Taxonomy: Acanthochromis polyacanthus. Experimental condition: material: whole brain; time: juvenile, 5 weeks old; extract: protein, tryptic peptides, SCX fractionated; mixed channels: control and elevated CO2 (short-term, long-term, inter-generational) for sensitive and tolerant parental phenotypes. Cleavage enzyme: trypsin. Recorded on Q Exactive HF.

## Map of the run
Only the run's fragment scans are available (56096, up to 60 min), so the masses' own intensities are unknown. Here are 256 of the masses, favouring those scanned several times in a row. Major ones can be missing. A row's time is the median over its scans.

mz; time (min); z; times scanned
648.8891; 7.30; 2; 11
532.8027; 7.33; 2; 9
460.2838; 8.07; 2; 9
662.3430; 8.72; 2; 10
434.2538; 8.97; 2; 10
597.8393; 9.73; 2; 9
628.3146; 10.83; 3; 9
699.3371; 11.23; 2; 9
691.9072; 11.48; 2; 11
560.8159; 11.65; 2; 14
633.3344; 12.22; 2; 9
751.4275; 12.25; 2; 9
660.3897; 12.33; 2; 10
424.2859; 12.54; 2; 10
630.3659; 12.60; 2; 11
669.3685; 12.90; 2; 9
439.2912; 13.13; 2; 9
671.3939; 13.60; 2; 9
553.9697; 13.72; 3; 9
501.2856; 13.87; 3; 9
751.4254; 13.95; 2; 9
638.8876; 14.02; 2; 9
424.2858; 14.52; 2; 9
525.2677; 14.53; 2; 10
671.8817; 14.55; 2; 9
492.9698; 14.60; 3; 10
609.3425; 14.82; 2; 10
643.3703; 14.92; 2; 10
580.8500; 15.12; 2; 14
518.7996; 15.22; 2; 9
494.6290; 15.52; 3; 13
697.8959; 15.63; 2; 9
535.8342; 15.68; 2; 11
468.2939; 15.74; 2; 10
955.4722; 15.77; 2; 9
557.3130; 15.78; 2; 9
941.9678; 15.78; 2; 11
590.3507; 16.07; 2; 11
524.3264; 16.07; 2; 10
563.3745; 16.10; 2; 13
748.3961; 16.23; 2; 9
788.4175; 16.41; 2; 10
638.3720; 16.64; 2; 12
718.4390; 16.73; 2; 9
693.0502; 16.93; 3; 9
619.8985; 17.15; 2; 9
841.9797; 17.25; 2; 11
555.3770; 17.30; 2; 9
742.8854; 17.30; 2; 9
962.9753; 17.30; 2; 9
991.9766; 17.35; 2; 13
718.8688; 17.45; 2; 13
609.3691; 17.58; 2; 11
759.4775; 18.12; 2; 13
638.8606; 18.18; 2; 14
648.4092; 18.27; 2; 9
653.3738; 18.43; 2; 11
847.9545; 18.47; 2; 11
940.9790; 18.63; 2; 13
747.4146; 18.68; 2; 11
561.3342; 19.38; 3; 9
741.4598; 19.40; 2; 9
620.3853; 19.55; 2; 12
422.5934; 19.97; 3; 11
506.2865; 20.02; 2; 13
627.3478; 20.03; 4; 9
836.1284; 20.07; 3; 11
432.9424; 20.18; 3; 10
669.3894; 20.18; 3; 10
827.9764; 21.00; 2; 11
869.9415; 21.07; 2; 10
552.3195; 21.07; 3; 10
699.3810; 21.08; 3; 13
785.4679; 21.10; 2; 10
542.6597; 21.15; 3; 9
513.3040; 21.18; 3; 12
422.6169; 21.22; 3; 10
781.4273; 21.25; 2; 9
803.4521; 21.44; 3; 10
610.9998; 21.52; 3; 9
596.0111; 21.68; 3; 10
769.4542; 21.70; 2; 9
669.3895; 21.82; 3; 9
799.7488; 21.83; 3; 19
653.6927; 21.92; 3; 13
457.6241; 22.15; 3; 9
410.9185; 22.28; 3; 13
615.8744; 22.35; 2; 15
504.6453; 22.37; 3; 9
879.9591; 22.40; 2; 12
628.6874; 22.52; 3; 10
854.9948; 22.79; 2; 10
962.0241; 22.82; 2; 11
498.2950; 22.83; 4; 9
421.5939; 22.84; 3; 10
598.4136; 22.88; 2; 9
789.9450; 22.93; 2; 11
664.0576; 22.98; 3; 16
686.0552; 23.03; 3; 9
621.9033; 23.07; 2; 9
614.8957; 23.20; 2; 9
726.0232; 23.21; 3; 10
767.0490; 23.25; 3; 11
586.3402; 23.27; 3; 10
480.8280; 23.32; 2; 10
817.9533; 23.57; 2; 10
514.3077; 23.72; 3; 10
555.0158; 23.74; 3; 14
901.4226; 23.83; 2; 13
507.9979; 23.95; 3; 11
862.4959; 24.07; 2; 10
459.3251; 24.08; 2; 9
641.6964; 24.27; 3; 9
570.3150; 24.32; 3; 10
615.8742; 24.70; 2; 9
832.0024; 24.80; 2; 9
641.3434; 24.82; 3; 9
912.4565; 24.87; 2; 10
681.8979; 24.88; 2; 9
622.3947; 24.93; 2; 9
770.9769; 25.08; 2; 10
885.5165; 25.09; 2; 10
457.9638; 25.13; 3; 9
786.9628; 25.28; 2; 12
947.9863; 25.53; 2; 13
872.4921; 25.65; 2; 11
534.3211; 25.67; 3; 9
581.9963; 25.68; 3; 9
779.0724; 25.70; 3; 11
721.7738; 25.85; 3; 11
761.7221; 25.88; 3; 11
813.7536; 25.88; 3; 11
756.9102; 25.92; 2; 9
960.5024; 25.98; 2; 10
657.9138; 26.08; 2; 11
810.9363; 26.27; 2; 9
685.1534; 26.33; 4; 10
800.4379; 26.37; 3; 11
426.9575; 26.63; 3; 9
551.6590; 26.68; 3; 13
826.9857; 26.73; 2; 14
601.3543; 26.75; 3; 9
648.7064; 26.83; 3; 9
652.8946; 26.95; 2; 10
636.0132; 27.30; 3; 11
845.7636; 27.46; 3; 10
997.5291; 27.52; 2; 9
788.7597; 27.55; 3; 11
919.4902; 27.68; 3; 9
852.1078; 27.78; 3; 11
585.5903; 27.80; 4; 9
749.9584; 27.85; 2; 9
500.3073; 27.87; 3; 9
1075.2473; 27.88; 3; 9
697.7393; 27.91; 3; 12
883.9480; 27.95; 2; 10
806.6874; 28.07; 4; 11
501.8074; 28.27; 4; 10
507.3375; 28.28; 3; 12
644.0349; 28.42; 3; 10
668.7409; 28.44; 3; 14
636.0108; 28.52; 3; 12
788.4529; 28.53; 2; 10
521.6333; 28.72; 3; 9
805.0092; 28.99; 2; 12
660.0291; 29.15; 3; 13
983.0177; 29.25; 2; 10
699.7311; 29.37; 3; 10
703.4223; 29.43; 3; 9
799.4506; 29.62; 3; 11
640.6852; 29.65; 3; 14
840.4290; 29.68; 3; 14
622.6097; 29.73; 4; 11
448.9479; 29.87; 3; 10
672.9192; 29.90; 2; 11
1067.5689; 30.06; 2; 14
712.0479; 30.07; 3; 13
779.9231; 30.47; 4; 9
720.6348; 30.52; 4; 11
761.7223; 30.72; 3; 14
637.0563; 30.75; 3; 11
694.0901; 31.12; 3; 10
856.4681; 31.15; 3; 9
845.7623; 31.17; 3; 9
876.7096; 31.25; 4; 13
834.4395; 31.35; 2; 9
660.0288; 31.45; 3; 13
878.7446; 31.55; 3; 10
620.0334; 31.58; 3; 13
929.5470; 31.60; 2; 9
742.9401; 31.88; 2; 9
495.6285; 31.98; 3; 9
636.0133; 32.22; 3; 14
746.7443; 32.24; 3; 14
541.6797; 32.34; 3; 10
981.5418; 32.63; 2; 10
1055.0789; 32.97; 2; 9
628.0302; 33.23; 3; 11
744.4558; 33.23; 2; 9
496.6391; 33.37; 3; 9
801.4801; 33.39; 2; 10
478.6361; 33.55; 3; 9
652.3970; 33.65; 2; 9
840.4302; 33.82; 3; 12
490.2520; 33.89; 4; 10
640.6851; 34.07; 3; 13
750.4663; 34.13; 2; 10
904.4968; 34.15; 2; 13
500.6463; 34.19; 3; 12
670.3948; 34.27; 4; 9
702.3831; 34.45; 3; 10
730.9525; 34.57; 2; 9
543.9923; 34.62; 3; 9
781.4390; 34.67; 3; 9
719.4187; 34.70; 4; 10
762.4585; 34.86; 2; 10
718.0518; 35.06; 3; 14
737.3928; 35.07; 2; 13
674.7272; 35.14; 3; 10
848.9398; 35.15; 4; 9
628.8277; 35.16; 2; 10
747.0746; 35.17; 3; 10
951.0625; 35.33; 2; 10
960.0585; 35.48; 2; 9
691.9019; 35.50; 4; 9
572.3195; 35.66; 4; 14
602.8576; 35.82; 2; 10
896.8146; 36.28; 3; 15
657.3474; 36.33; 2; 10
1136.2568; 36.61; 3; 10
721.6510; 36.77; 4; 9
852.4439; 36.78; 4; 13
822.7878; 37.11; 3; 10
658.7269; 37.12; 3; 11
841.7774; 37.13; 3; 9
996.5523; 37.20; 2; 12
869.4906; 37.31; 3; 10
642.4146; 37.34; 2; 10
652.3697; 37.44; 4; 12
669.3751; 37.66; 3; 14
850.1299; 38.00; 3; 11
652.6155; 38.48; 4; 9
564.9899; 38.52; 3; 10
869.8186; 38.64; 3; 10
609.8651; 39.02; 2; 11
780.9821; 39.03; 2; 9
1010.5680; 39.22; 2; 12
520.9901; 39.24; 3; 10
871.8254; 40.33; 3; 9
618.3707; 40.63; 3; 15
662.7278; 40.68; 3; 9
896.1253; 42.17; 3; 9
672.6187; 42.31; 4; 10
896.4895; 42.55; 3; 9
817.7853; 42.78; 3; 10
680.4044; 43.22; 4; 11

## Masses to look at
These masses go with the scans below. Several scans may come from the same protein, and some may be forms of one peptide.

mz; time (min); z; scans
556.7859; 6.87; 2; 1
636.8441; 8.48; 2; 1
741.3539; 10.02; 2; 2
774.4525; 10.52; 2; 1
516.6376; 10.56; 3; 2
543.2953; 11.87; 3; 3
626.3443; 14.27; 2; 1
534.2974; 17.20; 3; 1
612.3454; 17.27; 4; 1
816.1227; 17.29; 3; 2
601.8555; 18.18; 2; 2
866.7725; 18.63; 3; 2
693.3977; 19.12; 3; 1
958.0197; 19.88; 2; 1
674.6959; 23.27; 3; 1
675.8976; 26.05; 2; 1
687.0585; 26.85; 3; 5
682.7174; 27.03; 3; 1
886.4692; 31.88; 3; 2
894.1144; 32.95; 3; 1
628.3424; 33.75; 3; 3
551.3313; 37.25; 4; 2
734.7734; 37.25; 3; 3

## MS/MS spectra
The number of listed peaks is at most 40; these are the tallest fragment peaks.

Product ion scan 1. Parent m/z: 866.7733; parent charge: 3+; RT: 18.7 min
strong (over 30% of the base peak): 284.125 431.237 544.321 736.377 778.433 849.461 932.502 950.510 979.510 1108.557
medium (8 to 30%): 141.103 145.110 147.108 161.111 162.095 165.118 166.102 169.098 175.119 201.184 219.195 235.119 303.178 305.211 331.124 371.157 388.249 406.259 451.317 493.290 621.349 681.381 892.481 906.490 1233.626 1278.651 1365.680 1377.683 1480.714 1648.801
Proposed peptides:
- [iTRAQ8plex]-TSQDITPADSGLESNPHLQQR (0.99)
Ions assigned: PA-CO internal (141.103), PA internal (169.098), y1 (175.119), PH internal (235.119), PAD internal (284.125), y2 (303.178), whole tag (305.211), SQD internal (331.124), PADS internal (371.157), b1 (406.259), y3 (431.237), b2 (493.290), y4 (544.321), b3 (621.349), y5 (681.381), b4 (736.377), y6 (778.433), b5 (849.461), y7 (892.481), b6-H2O (932.502), b6 (950.510), y8 (979.510), y9 (1108.557), b9 (1233.626), y11 (1278.651), y12 (1365.680), b11 (1377.683), y13 (1480.714), y15 (1648.801)

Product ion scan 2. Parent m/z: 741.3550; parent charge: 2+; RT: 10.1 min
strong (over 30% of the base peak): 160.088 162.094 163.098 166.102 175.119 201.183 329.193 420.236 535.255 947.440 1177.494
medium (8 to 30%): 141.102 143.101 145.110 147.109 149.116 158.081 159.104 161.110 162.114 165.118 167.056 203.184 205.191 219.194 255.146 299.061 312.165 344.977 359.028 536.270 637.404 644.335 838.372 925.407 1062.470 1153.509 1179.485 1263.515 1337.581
Proposed peptides:
- [iTRAQ8plex]-DDSSESVEGPR (0.99)
Ions assigned: y1 (175.119), y2-NH3 (255.146), y3-NH3 (312.165), y3 (329.193), b1 (420.236), y6 (644.335), b5 (838.372), b6 (925.407), y9 (947.440), y10 (1062.470), b8 (1153.509)

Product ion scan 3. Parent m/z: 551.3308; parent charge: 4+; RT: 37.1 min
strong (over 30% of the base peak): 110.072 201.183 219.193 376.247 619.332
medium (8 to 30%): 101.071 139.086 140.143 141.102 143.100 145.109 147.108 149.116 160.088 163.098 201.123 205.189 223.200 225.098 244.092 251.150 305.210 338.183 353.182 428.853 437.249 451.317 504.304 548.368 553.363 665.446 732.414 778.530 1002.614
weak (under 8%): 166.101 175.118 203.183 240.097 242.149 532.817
Proposed peptides:
- [iTRAQ8plex]-AQDLQQLVSHLITK[iTRAQ8plex] (0.99)
Ions assigned: imm(Q) (101.071), imm(H) (110.072), SH internal (225.098), LQ internal (242.149), QD internal (244.092), HL internal (251.150), whole tag (305.210), SHL internal (338.183), b1 (376.247), LVSH internal (437.249), y1 (451.317), b2 (504.304), b3 (619.332), y3 (665.446), b4 (732.414), y4 (778.530), y6 (1002.614)

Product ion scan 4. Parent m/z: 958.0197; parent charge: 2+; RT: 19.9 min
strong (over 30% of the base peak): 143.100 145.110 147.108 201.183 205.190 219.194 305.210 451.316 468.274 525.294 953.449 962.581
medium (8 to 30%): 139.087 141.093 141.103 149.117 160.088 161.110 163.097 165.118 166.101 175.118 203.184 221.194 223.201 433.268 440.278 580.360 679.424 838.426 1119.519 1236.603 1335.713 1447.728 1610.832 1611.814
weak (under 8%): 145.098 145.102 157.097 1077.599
Proposed peptides:
- [iTRAQ8plex]-YGPTDDPSVVEK[iTRAQ8plex] (0.99)
Ions assigned: whole tag (305.210), a1 (440.278), y1 (451.316), b1 (468.274), b2 (525.294), y2 (580.360), y3 (679.424), b5 (838.426), b6 (953.449), y6 (962.581), y7 (1077.599), b8-H2O (1119.519), b9 (1236.603)

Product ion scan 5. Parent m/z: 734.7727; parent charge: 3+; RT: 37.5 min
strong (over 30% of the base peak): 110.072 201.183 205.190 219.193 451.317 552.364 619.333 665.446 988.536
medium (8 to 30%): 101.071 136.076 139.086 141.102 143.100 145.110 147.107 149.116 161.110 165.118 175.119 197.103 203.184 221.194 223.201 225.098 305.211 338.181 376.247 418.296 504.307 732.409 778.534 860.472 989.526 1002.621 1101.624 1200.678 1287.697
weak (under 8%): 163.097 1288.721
The same neutral mass as scan 3, at another charge and at about the same time. The peaks in common include scan 3's b1, b2, b3, b4, y1, y3, y4 and y6.
Proposed peptides:
- [iTRAQ8plex]-AQDLQQLVSHLITK[iTRAQ8plex] (0.99)
Ions assigned: imm(Q) (101.071), imm(H) (110.072), SH-CO internal (197.103), SH internal (225.098), whole tag (305.211), SHL internal (338.181), b1 (376.247), y1 (451.317), b2 (504.307), y2 (552.364), b3 (619.333), y3 (665.446), b4 (732.409), y4 (778.534), b5 (860.472), b6 (988.536), y6 (1002.621), b7 (1101.624), b8 (1200.678), b9 (1287.697)

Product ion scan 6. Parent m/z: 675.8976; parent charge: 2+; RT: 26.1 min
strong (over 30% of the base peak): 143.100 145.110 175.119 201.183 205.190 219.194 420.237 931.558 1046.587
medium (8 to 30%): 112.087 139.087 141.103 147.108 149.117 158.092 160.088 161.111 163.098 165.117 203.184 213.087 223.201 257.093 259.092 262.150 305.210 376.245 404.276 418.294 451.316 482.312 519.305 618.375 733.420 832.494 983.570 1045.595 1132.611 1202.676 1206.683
Proposed peptides:
- [iTRAQ8plex]-DVVASLVSTR (0.90)
Ions assigned: imm(R-NH3) (112.087), y1-NH3 (158.092), y1 (175.119), b1 (420.237), b2 (519.305), b3 (618.375), y7 (733.420), y8 (832.494), y9 (931.558)

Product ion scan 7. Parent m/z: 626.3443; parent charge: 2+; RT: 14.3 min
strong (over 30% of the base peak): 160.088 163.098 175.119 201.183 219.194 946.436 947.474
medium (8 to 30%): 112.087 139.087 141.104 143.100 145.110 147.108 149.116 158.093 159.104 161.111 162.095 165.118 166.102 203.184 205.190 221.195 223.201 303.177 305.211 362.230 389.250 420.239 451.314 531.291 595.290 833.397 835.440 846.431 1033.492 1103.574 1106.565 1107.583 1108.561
Proposed peptides:
- [iTRAQ8plex]-TSVENLER (0.99)
Ions assigned: imm(R-NH3) (112.087), y1-NH3 (158.093), y1 (175.119), whole tag (305.211), y4 (531.291), b5 (835.440), y7 (846.431)

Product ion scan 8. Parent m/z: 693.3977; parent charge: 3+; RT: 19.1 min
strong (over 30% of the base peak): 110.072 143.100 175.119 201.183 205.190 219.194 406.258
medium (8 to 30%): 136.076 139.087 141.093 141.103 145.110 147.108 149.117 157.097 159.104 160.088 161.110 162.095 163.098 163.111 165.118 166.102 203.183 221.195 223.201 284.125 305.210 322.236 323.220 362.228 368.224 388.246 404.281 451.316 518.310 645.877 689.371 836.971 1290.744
Proposed peptides:
- [iTRAQ8plex]-TPEGVPEK[iTRAQ8plex]NPVFR (0.90)
Ions assigned: y1 (175.119), whole tag (305.210), b1 (406.258), y4 (518.310), y8++ (645.877), b4 (689.371), y12++ (836.971), y8 (1290.744)

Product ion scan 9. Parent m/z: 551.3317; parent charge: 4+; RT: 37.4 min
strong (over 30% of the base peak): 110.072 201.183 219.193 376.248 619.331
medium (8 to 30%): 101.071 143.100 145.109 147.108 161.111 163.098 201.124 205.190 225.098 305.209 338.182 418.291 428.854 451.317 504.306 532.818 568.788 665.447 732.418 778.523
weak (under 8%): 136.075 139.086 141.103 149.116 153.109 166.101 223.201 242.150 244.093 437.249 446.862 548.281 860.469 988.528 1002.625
Same neutral mass as scan 5, at another charge and at about the same time. Shared peaks include that scan's b3, b4, b5, b6, y1, y3, y4 and y6.
Proposed peptides:
- [iTRAQ8plex]-AQDLQQLVSHLITK[iTRAQ8plex] (0.99)
Ions assigned: imm(Q) (101.071), imm(H) (110.072), SH internal (225.098), LQ internal (242.150), QD internal (244.093), whole tag (305.209), SHL internal (338.182), b1 (376.248), LVSH internal (437.249), y1 (451.317), b2 (504.306), b3 (619.331), y3 (665.447), b4 (732.418), y4 (778.523), b5 (860.469), b6 (988.528), y6 (1002.625)

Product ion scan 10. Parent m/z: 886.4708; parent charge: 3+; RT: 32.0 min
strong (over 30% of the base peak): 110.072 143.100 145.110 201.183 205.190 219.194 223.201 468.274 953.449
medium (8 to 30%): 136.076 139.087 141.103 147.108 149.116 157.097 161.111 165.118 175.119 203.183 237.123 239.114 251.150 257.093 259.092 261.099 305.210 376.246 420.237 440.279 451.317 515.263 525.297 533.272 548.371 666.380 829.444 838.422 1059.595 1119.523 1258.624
Relative to scan 4, the neutral mass is about 742.37 Da heavier. The peaks in common include scan 4's b1, b2, b5 and b6.
Proposed peptides:
- [iTRAQ8plex]-YGPTDDPSVVEK[iTRAQ8plex]DLHTYL (0.90)
Ions assigned: imm(H) (110.072), imm(Y) (136.076), whole tag (305.210), a1 (440.279), b1 (468.274), y4-H2O (515.263), b2 (525.297), y4 (533.272), b5 (838.422), b6 (953.449), b8-H2O (1119.523)

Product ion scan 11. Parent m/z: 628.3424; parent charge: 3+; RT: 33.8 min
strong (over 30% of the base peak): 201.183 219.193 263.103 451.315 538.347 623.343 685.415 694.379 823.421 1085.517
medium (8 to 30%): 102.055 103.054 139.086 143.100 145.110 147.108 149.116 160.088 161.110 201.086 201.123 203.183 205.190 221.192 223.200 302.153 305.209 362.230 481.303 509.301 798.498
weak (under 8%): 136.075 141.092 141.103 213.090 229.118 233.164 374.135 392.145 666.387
Proposed peptides:
- [iTRAQ8plex]-GFNAEFDLFSK[iTRAQ8plex] (0.99)
Ions assigned: imm(E) (102.055), AE internal (201.086), DL-CO internal (201.123), DL internal (229.118), FD internal (263.103), whole tag (305.209), b1 (362.230), EFD-H2O internal (374.135), EFD internal (392.145), y1 (451.315), a2 (481.303), b2 (509.301), y2 (538.347), b3 (623.343), a4 (666.387), y3 (685.415), b4 (694.379), y4 (798.498), b5 (823.421), b7 (1085.517)

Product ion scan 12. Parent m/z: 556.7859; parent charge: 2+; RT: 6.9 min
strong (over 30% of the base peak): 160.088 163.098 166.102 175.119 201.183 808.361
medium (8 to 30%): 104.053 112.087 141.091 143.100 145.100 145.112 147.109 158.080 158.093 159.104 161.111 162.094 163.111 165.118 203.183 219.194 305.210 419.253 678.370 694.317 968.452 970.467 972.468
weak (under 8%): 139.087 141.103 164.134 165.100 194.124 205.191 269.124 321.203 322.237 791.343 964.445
Proposed peptides:
- [iTRAQ8plex]-NTSAMER (0.90)
Ions assigned: imm(M) (104.053), imm(R-NH3) (112.087), y1-NH3 (158.093), y1 (175.119), b1 (419.253), b4 (678.370), y6 (694.317)

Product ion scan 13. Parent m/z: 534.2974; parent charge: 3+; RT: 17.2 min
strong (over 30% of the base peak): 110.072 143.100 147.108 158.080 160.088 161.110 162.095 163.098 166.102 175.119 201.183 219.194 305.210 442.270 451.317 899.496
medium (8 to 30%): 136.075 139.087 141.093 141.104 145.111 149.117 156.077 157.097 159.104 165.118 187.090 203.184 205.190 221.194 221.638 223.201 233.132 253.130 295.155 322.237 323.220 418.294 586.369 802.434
Proposed peptides:
- [iTRAQ8plex]-HM[Oxidation]IPTDALQVR (0.99)
Ions assigned: imm(H) (110.072), y1 (175.119), b1++ (221.638), b2++ (295.155), whole tag (305.210), b1 (442.270), y5 (586.369), y7 (802.434), y8 (899.496)

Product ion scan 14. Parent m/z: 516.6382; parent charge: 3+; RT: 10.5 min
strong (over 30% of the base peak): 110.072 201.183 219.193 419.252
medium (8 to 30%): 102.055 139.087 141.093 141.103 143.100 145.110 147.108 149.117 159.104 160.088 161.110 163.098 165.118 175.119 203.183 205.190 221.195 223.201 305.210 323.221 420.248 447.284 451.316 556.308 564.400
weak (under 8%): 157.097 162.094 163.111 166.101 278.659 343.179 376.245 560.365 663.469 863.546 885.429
Proposed peptides:
- [iTRAQ8plex]-ANHEEVLK[iTRAQ8plex] (0.98)
Ions assigned: imm(E) (102.055), imm(H) (110.072), whole tag (305.210), b1 (376.245), y1 (451.316), y2 (564.400), y3 (663.469), b5 (885.429)

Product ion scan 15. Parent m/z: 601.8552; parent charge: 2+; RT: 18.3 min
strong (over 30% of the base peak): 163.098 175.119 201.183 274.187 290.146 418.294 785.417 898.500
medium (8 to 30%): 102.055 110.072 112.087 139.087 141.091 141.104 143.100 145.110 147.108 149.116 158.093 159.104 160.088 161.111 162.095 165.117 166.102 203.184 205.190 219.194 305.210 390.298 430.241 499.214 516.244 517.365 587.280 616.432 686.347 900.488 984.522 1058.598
Proposed peptides:
- [iTRAQ8plex]-IVVAPEDR (0.99)
Ions assigned: imm(E) (102.055), imm(R-NH3) (112.087), y1-NH3 (158.093), y1 (175.119), y2 (290.146), whole tag (305.210), a1 (390.298), b1 (418.294), y4-NH3 (499.214), y4 (516.244), b2 (517.365), y5 (587.280), b3 (616.432), y6 (686.347), y7 (785.417)

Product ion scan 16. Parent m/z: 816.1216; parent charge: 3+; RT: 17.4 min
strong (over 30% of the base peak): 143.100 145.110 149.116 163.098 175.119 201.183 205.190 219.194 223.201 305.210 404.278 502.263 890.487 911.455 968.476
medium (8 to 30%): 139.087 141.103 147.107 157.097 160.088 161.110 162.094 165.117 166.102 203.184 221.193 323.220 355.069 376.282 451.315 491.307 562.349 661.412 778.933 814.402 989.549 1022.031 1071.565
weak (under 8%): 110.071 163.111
Proposed peptides:
- [iTRAQ8plex]-VSAVNDVGK[iTRAQ8plex]GPPSQPTER (0.99)
Ions assigned: y1 (175.119), whole tag (305.210), a1 (376.282), b1 (404.278), b2 (491.307), y4 (502.263), b3 (562.349), b4 (661.412), y12++ (778.933), y7 (814.402), b6 (890.487), y8 (911.455), y9 (968.476), b7 (989.549), y17++ (1022.031)

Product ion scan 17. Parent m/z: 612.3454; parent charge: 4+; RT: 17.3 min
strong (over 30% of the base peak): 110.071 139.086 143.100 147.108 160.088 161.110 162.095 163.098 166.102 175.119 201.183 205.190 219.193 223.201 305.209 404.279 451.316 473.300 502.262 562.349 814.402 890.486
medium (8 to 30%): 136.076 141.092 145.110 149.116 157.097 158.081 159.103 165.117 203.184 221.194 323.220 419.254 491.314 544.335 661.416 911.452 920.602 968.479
The same neutral mass as scan 16, at another charge and at about the same time. Shared peaks include that scan's b3, b4, b6, y1, y4, y7, y8 and y9.
Proposed peptides:
- [iTRAQ8plex]-VSAVNDVGK[iTRAQ8plex]GPPSQPTER (0.99)
Ions assigned: y1 (175.119), b1 (404.279), b2-H2O (473.300), b2 (491.314), y4 (502.262), b3-H2O (544.335), b3 (562.349), b4 (661.416), y7 (814.402), b6 (890.486), y8 (911.452), y9 (968.479)

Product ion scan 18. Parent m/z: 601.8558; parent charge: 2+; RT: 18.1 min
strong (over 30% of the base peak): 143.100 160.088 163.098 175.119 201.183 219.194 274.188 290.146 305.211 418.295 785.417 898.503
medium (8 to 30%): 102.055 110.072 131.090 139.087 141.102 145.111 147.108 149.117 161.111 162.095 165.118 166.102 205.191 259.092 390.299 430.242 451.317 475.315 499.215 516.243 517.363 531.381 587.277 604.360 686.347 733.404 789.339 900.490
The same precursor as scan 15 and at about the same time. Shared peaks include that scan's b1, b2, y1, y2, y4, y5, y6 and y7.
Proposed peptides:
- [iTRAQ8plex]-IVVAPEDR (0.99)
Ions assigned: imm(E) (102.055), y1 (175.119), y2 (290.146), whole tag (305.211), a1 (390.299), b1 (418.295), y4-NH3 (499.215), y4 (516.243), b2 (517.363), y5 (587.277), y6 (686.347), y7 (785.417)

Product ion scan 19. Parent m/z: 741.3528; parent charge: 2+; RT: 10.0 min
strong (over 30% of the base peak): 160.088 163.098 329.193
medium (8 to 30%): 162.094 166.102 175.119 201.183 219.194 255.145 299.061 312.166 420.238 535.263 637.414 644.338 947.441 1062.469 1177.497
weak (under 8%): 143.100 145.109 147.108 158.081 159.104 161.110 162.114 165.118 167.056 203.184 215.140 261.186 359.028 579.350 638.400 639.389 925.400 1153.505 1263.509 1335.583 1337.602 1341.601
The same precursor as scan 2 and at about the same time. Shared peaks include that scan's b1, b6, b8, y1, y3, y6, y9 and y10.
Proposed peptides:
- [iTRAQ8plex]-DDSSESVEGPR (0.99)
Ions assigned: y1 (175.119), y2-NH3 (255.145), y3-NH3 (312.166), y3 (329.193), b1 (420.238), b2 (535.263), y6 (644.338), b6 (925.400), y9 (947.441), y10 (1062.469), b8 (1153.505)

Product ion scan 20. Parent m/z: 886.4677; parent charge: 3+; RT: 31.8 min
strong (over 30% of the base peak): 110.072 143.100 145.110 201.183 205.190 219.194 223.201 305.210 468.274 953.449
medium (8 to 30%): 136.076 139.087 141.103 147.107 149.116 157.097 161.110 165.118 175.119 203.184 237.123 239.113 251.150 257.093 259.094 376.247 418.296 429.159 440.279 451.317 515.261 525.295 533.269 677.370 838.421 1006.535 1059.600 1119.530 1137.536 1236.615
The same precursor as scan 10 and at about the same time. Shared peaks include scan 10's b1, b2, b5, b6 and y4.
Proposed peptides:
- [iTRAQ8plex]-YGPTDDPSVVEK[iTRAQ8plex]DLHTYL (0.90)
Ions assigned: imm(H) (110.072), imm(Y) (136.076), whole tag (305.210), PTDD internal (429.159), a1 (440.279), b1 (468.274), y4-H2O (515.261), b2 (525.295), y4 (533.269), b5 (838.421), b6 (953.449), b13++ (1006.535), b8-H2O (1119.530), b8 (1137.536), b9 (1236.615)

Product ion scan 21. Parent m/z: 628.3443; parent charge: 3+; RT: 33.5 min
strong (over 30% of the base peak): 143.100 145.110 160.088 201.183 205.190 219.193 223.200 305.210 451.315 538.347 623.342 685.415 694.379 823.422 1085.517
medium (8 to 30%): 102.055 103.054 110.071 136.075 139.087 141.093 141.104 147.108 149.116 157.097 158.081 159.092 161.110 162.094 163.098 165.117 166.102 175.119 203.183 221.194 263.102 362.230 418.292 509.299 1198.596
Same precursor as scan 11 and at about the same time. The peaks in common include scan 11's b2, b3, b4, b5, b7, y1, y2 and y3.
Proposed peptides:
- [iTRAQ8plex]-GFNAEFDLFSK[iTRAQ8plex] (0.99)
Ions assigned: imm(E) (102.055), whole tag (305.210), b1 (362.230), y1 (451.315), b2 (509.299), y2 (538.347), b3 (623.342), y3 (685.415), b4 (694.379), b5 (823.422), b7 (1085.517), b8 (1198.596)

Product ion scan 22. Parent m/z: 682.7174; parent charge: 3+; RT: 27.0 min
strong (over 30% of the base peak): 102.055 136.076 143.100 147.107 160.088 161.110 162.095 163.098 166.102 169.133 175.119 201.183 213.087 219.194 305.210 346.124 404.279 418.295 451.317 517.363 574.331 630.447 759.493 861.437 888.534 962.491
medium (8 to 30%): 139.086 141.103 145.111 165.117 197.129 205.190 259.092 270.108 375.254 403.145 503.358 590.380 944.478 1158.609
Proposed peptides:
- [iTRAQ8plex]-LVLEEPVTGTEAQTVR (0.99)
Ions assigned: imm(E) (102.055), y1 (175.119), whole tag (305.210), b1 (418.295), b2 (517.363), y5 (574.331), b3 (630.447), b4 (759.493), y8 (861.437), b5 (888.534), y9-H2O (944.478), y9 (962.491), y11 (1158.609)

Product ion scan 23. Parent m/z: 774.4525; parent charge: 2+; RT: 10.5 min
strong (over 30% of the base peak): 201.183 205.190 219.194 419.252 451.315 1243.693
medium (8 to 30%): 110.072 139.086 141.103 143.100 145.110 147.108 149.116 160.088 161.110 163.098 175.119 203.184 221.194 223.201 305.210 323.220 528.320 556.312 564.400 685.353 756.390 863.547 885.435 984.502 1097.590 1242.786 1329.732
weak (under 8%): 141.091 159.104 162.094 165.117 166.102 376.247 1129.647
The same neutral mass as scan 14, at another charge and at about the same time. Recurring here: that scan's b1, b5, y1 and y2.
Proposed peptides:
- [iTRAQ8plex]-ANHEEVLK[iTRAQ8plex] (0.99)
Ions assigned: imm(H) (110.072), whole tag (305.210), b1 (376.247), y1 (451.315), y2 (564.400), b4 (756.390), b5 (885.435), b6 (984.502), b7 (1097.590)

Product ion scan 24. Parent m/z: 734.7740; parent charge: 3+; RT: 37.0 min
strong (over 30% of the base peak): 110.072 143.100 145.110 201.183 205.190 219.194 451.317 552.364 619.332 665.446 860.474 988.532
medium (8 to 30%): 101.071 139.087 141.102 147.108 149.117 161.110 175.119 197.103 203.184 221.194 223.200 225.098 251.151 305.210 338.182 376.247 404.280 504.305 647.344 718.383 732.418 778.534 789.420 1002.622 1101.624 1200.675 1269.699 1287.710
Same neutral mass as scan 9, at another charge and at about the same time. Shared peaks include scan 9's b3, b4, b5, b6, y1, y3, y4 and y6.
Proposed peptides:
- [iTRAQ8plex]-AQDLQQLVSHLITK[iTRAQ8plex] (0.99)
Ions assigned: imm(Q) (101.071), imm(H) (110.072), SH-CO internal (197.103), SH internal (225.098), HL internal (251.151), whole tag (305.210), SHL internal (338.182), b1 (376.247), y1 (451.317), b2 (504.305), y2 (552.364), b3 (619.332), y3 (665.446), b4 (732.418), y4 (778.534), b5 (860.474), b6 (988.532), y6 (1002.622), b7 (1101.624), b8 (1200.675), b9-H2O (1269.699), b9 (1287.710)

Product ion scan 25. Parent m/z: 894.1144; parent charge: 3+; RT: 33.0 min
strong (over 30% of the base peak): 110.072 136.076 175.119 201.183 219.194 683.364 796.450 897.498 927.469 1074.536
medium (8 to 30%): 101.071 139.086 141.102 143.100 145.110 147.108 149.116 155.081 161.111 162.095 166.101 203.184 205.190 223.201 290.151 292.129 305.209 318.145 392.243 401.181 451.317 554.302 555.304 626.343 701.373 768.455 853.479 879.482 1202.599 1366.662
Proposed peptides:
- [iTRAQ8plex]-SYAGITPGYTYQFPEFHLER (0.99)
Ions assigned: imm(Q) (101.071), imm(H) (110.072), imm(Y) (136.076), PG internal (155.081), y1 (175.119), YQ internal (292.129), PGY internal (318.145), b1 (392.243), y4 (554.302), b2 (555.304), b3 (626.343), b4 (683.364), y5 (701.373), a5 (768.455), b5 (796.450), b6-H2O (879.482), b6 (897.498), y7 (927.469), y8 (1074.536), y9 (1202.599)

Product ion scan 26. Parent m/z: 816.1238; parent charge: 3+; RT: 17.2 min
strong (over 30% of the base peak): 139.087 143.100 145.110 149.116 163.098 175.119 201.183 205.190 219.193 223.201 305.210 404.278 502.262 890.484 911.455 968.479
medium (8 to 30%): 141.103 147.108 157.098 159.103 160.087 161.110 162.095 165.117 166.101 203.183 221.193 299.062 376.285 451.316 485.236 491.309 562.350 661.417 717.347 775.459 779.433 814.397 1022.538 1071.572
Same neutral mass as scan 17, in a different charge state and at about the same time. Recurring here: scan 17's b3, b4, b6, y1, y4, y7, y8 and y9.
Proposed peptides:
- [iTRAQ8plex]-VSAVNDVGK[iTRAQ8plex]GPPSQPTER (0.99)
Ions assigned: y1 (175.119), whole tag (305.210), a1 (376.285), b1 (404.278), y4-NH3 (485.236), b2 (491.309), y4 (502.262), b3 (562.350), b4 (661.417), y6 (717.347), b5 (775.459), y7 (814.397), b6 (890.484), y8 (911.455), y9 (968.479)

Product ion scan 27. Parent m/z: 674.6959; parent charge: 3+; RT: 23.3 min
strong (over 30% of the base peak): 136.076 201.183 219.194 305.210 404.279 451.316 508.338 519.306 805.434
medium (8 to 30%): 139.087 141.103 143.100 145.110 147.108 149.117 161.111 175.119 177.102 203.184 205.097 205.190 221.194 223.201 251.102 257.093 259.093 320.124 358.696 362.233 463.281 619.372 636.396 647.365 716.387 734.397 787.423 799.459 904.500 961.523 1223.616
Proposed peptides: no reliable match

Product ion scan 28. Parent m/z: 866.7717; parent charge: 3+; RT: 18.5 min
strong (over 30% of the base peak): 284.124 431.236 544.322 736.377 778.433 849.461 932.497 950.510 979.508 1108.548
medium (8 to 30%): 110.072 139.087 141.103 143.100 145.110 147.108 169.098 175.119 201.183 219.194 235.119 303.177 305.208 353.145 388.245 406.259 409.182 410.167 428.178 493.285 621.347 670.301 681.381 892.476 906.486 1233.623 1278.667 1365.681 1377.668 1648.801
Same precursor as scan 1 and at about the same time. The peaks in common include scan 1's y5, y6, y7, y8, y9, y11, y12 and y15.
Proposed peptides:
- [iTRAQ8plex]-TSQDITPADSGLESNPHLQQR (0.99)
Ions assigned: imm(H) (110.072), PA-CO internal (141.103), PA internal (169.098), y1 (175.119), PH internal (235.119), PAD internal (284.124), y2 (303.177), b1 (406.259), ESNP internal (428.178), y3 (431.236), b2 (493.285), y4 (544.322), b3 (621.347), y5 (681.381), b4 (736.377), y6 (778.433), b5 (849.461), y7 (892.476), b6-H2O (932.497), b6 (950.510), y8 (979.508), y9 (1108.548), b9 (1233.623), y11 (1278.667), y12 (1365.681), b11 (1377.668), y15 (1648.801)

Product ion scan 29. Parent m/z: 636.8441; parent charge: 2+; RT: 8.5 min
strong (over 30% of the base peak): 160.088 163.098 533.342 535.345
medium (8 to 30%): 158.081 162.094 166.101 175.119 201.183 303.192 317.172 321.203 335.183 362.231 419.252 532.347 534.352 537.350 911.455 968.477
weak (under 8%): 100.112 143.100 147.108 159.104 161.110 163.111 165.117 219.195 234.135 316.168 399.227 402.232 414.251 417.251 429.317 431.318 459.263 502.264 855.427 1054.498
Proposed peptides:
- [iTRAQ8plex]-GPPSQPTER (0.45)
- something else (0.55)
Ions assigned: y1 (175.119), b1 (362.231), y4 (502.264), y8 (911.455)

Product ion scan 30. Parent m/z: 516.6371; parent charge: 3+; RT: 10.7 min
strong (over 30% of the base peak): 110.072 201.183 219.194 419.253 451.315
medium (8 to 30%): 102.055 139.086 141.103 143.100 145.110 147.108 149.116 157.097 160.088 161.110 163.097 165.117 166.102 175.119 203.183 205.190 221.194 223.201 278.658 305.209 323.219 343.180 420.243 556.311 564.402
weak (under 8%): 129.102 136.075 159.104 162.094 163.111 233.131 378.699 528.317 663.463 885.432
Same neutral mass as scan 23, at another charge and at about the same time. Shared peaks include that scan's b5, y1 and y2.
Proposed peptides:
- [iTRAQ8plex]-ANHEEVLK[iTRAQ8plex] (0.95)
Ions assigned: imm(E) (102.055), imm(H) (110.072), whole tag (305.209), b4++ (378.699), y1 (451.315), y2 (564.402), y3 (663.463), b5 (885.432)

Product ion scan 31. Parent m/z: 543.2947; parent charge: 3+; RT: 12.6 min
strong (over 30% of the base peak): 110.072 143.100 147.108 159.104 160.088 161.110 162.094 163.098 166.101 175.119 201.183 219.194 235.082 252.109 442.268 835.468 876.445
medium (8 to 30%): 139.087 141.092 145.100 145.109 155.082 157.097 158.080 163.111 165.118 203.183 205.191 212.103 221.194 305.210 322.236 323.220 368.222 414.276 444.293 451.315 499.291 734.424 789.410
Proposed peptides:
- [iTRAQ8plex]-HGPGVSTEDVAVR (0.99)
Ions assigned: imm(H) (110.072), y1 (175.119), GPG internal (212.103), whole tag (305.210), a1 (414.276), b1 (442.268), y4 (444.293), b2 (499.291), b5-H2O (734.424), y7 (789.410), y8 (876.445)

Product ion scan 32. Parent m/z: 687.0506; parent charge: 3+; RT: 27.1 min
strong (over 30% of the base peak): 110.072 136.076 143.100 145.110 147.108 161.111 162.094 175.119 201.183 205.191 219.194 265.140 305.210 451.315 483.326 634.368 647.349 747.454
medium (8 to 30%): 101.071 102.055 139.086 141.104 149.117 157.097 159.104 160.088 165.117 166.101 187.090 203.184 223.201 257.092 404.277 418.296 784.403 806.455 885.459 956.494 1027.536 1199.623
Proposed peptides:
- [iTRAQ8plex]-SLEIIATAATHSNSAIR (0.98)
Ions assigned: imm(E) (102.055), imm(H) (110.072), y1 (175.119), b3 (634.368), y6 (647.349), b4 (747.454), y7 (784.403), y8 (885.459), y9 (956.494), y10 (1027.536), y12 (1199.623)

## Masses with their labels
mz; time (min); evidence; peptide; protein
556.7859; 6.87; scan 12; [iTRAQ8plex]-NTSAMER; FYVE, RhoGEF and PH domain containing 4a (A0A3Q1FE95)
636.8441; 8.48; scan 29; [iTRAQ8plex]-GPPSQPTER (only a guess); Neural cell adhesion molecule L1-like protein (A0A3Q1GEB8), if the peptide is right
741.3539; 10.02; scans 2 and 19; [iTRAQ8plex]-DDSSESVEGPR; Neural cell adhesion molecule L1-like protein (A0A3Q1GEB8)
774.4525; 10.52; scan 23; [iTRAQ8plex]-ANHEEVLK[iTRAQ8plex]; Purine nucleoside phosphorylase (A0A3Q1GSC3)
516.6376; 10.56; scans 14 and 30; [iTRAQ8plex]-ANHEEVLK[iTRAQ8plex]; Purine nucleoside phosphorylase (A0A3Q1GSC3)
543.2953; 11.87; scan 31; [iTRAQ8plex]-HGPGVSTEDVAVR; Neogenin 1 (A0A3Q1FDY8)
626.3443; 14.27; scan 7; [iTRAQ8plex]-TSVENLER; CIAPIN1
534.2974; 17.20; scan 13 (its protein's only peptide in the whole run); [iTRAQ8plex]-HM[Oxidation]IPTDALQVR; TIAM Rac1 associated GEF 1b (A0A3Q1GQR7) (rests on one peptide)
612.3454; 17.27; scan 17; [iTRAQ8plex]-VSAVNDVGK[iTRAQ8plex]GPPSQPTER; Neural cell adhesion molecule L1-like protein (A0A3Q1GEB8)
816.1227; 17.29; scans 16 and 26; [iTRAQ8plex]-VSAVNDVGK[iTRAQ8plex]GPPSQPTER; Neural cell adhesion molecule L1-like protein (A0A3Q1GEB8)
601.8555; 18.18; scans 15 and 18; [iTRAQ8plex]-IVVAPEDR; Neural cell adhesion molecule L1-like protein (A0A3Q1GEB8)
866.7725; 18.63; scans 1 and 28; [iTRAQ8plex]-TSQDITPADSGLESNPHLQQR; Neogenin 1 (A0A3Q1FDY8)
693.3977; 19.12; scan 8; [iTRAQ8plex]-TPEGVPEK[iTRAQ8plex]NPVFR; Neural cell adhesion molecule L1-like protein (A0A3Q1GEB8)
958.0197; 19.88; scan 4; [iTRAQ8plex]-YGPTDDPSVVEK[iTRAQ8plex]; phospholipid-hydroperoxide glutathione peroxidase (A0A3Q1H4X9)
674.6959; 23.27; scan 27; unknown; -
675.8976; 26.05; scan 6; [iTRAQ8plex]-DVVASLVSTR; Neogenin 1 (A0A3Q1FDY8)
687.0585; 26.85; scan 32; [iTRAQ8plex]-SLEIIATAATHSNSAIR; FYVE, RhoGEF and PH domain containing 4a (A0A3Q1FE95)
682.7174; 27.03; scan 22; [iTRAQ8plex]-LVLEEPVTGTEAQTVR; CIAPIN1
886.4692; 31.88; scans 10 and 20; [iTRAQ8plex]-YGPTDDPSVVEK[iTRAQ8plex]DLHTYL; phospholipid-hydroperoxide glutathione peroxidase (A0A3Q1H4X9)
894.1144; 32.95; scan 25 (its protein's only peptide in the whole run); [iTRAQ8plex]-SYAGITPGYTYQFPEFHLER; Musashi RNA binding protein 1 (A0A3Q1FP88) (rests on one peptide)
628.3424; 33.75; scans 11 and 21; [iTRAQ8plex]-GFNAEFDLFSK[iTRAQ8plex]; phospholipid-hydroperoxide glutathione peroxidase (A0A3Q1H4X9)
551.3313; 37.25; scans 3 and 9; [iTRAQ8plex]-AQDLQQLVSHLITK[iTRAQ8plex]; Purine nucleoside phosphorylase (A0A3Q1GSC3)
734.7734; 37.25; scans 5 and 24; [iTRAQ8plex]-AQDLQQLVSHLITK[iTRAQ8plex]; Purine nucleoside phosphorylase (A0A3Q1GSC3)

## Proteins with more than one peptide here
- Scans 1, 6, 28 and 31: 3 peptides of Neogenin 1 (A0A3Q1FDY8). These scans cover residues 436-445, 606-618 and 1184-1204 of its 1219 residues.
- Scans 2, 8, 15, 16, 17, 18, 19 and 26: 4 peptides of Neural cell adhesion molecule L1-like protein (A0A3Q1GEB8). These scans cover residues 475-485, 532-539, 701-718 and 926-938 of its 1200 residues. Scan 29 may belong here too.
- Scans 3, 5, 9, 14, 23, 24 and 30: 2 peptides of Purine nucleoside phosphorylase (A0A3Q1GSC3). These scans cover residues 269-276 and 282-295 of its 296 residues.
- Scans 4, 10, 11, 20 and 21: 3 peptides of phospholipid-hydroperoxide glutathione peroxidase (A0A3Q1H4X9). These scans cover residues 105-115 and 163-180 of its 180 residues.
- Scans 7 and 22: 2 peptides of Anamorsin (CIAPIN1, A0A3Q1EZ64). These scans cover residues 86-93 and 137-152 of its 357 residues.
- Scans 12 and 32: 2 peptides of FYVE, RhoGEF and PH domain containing 4a (A0A3Q1FE95). These scans cover residues 487-503 and 544-550 of its 871 residues.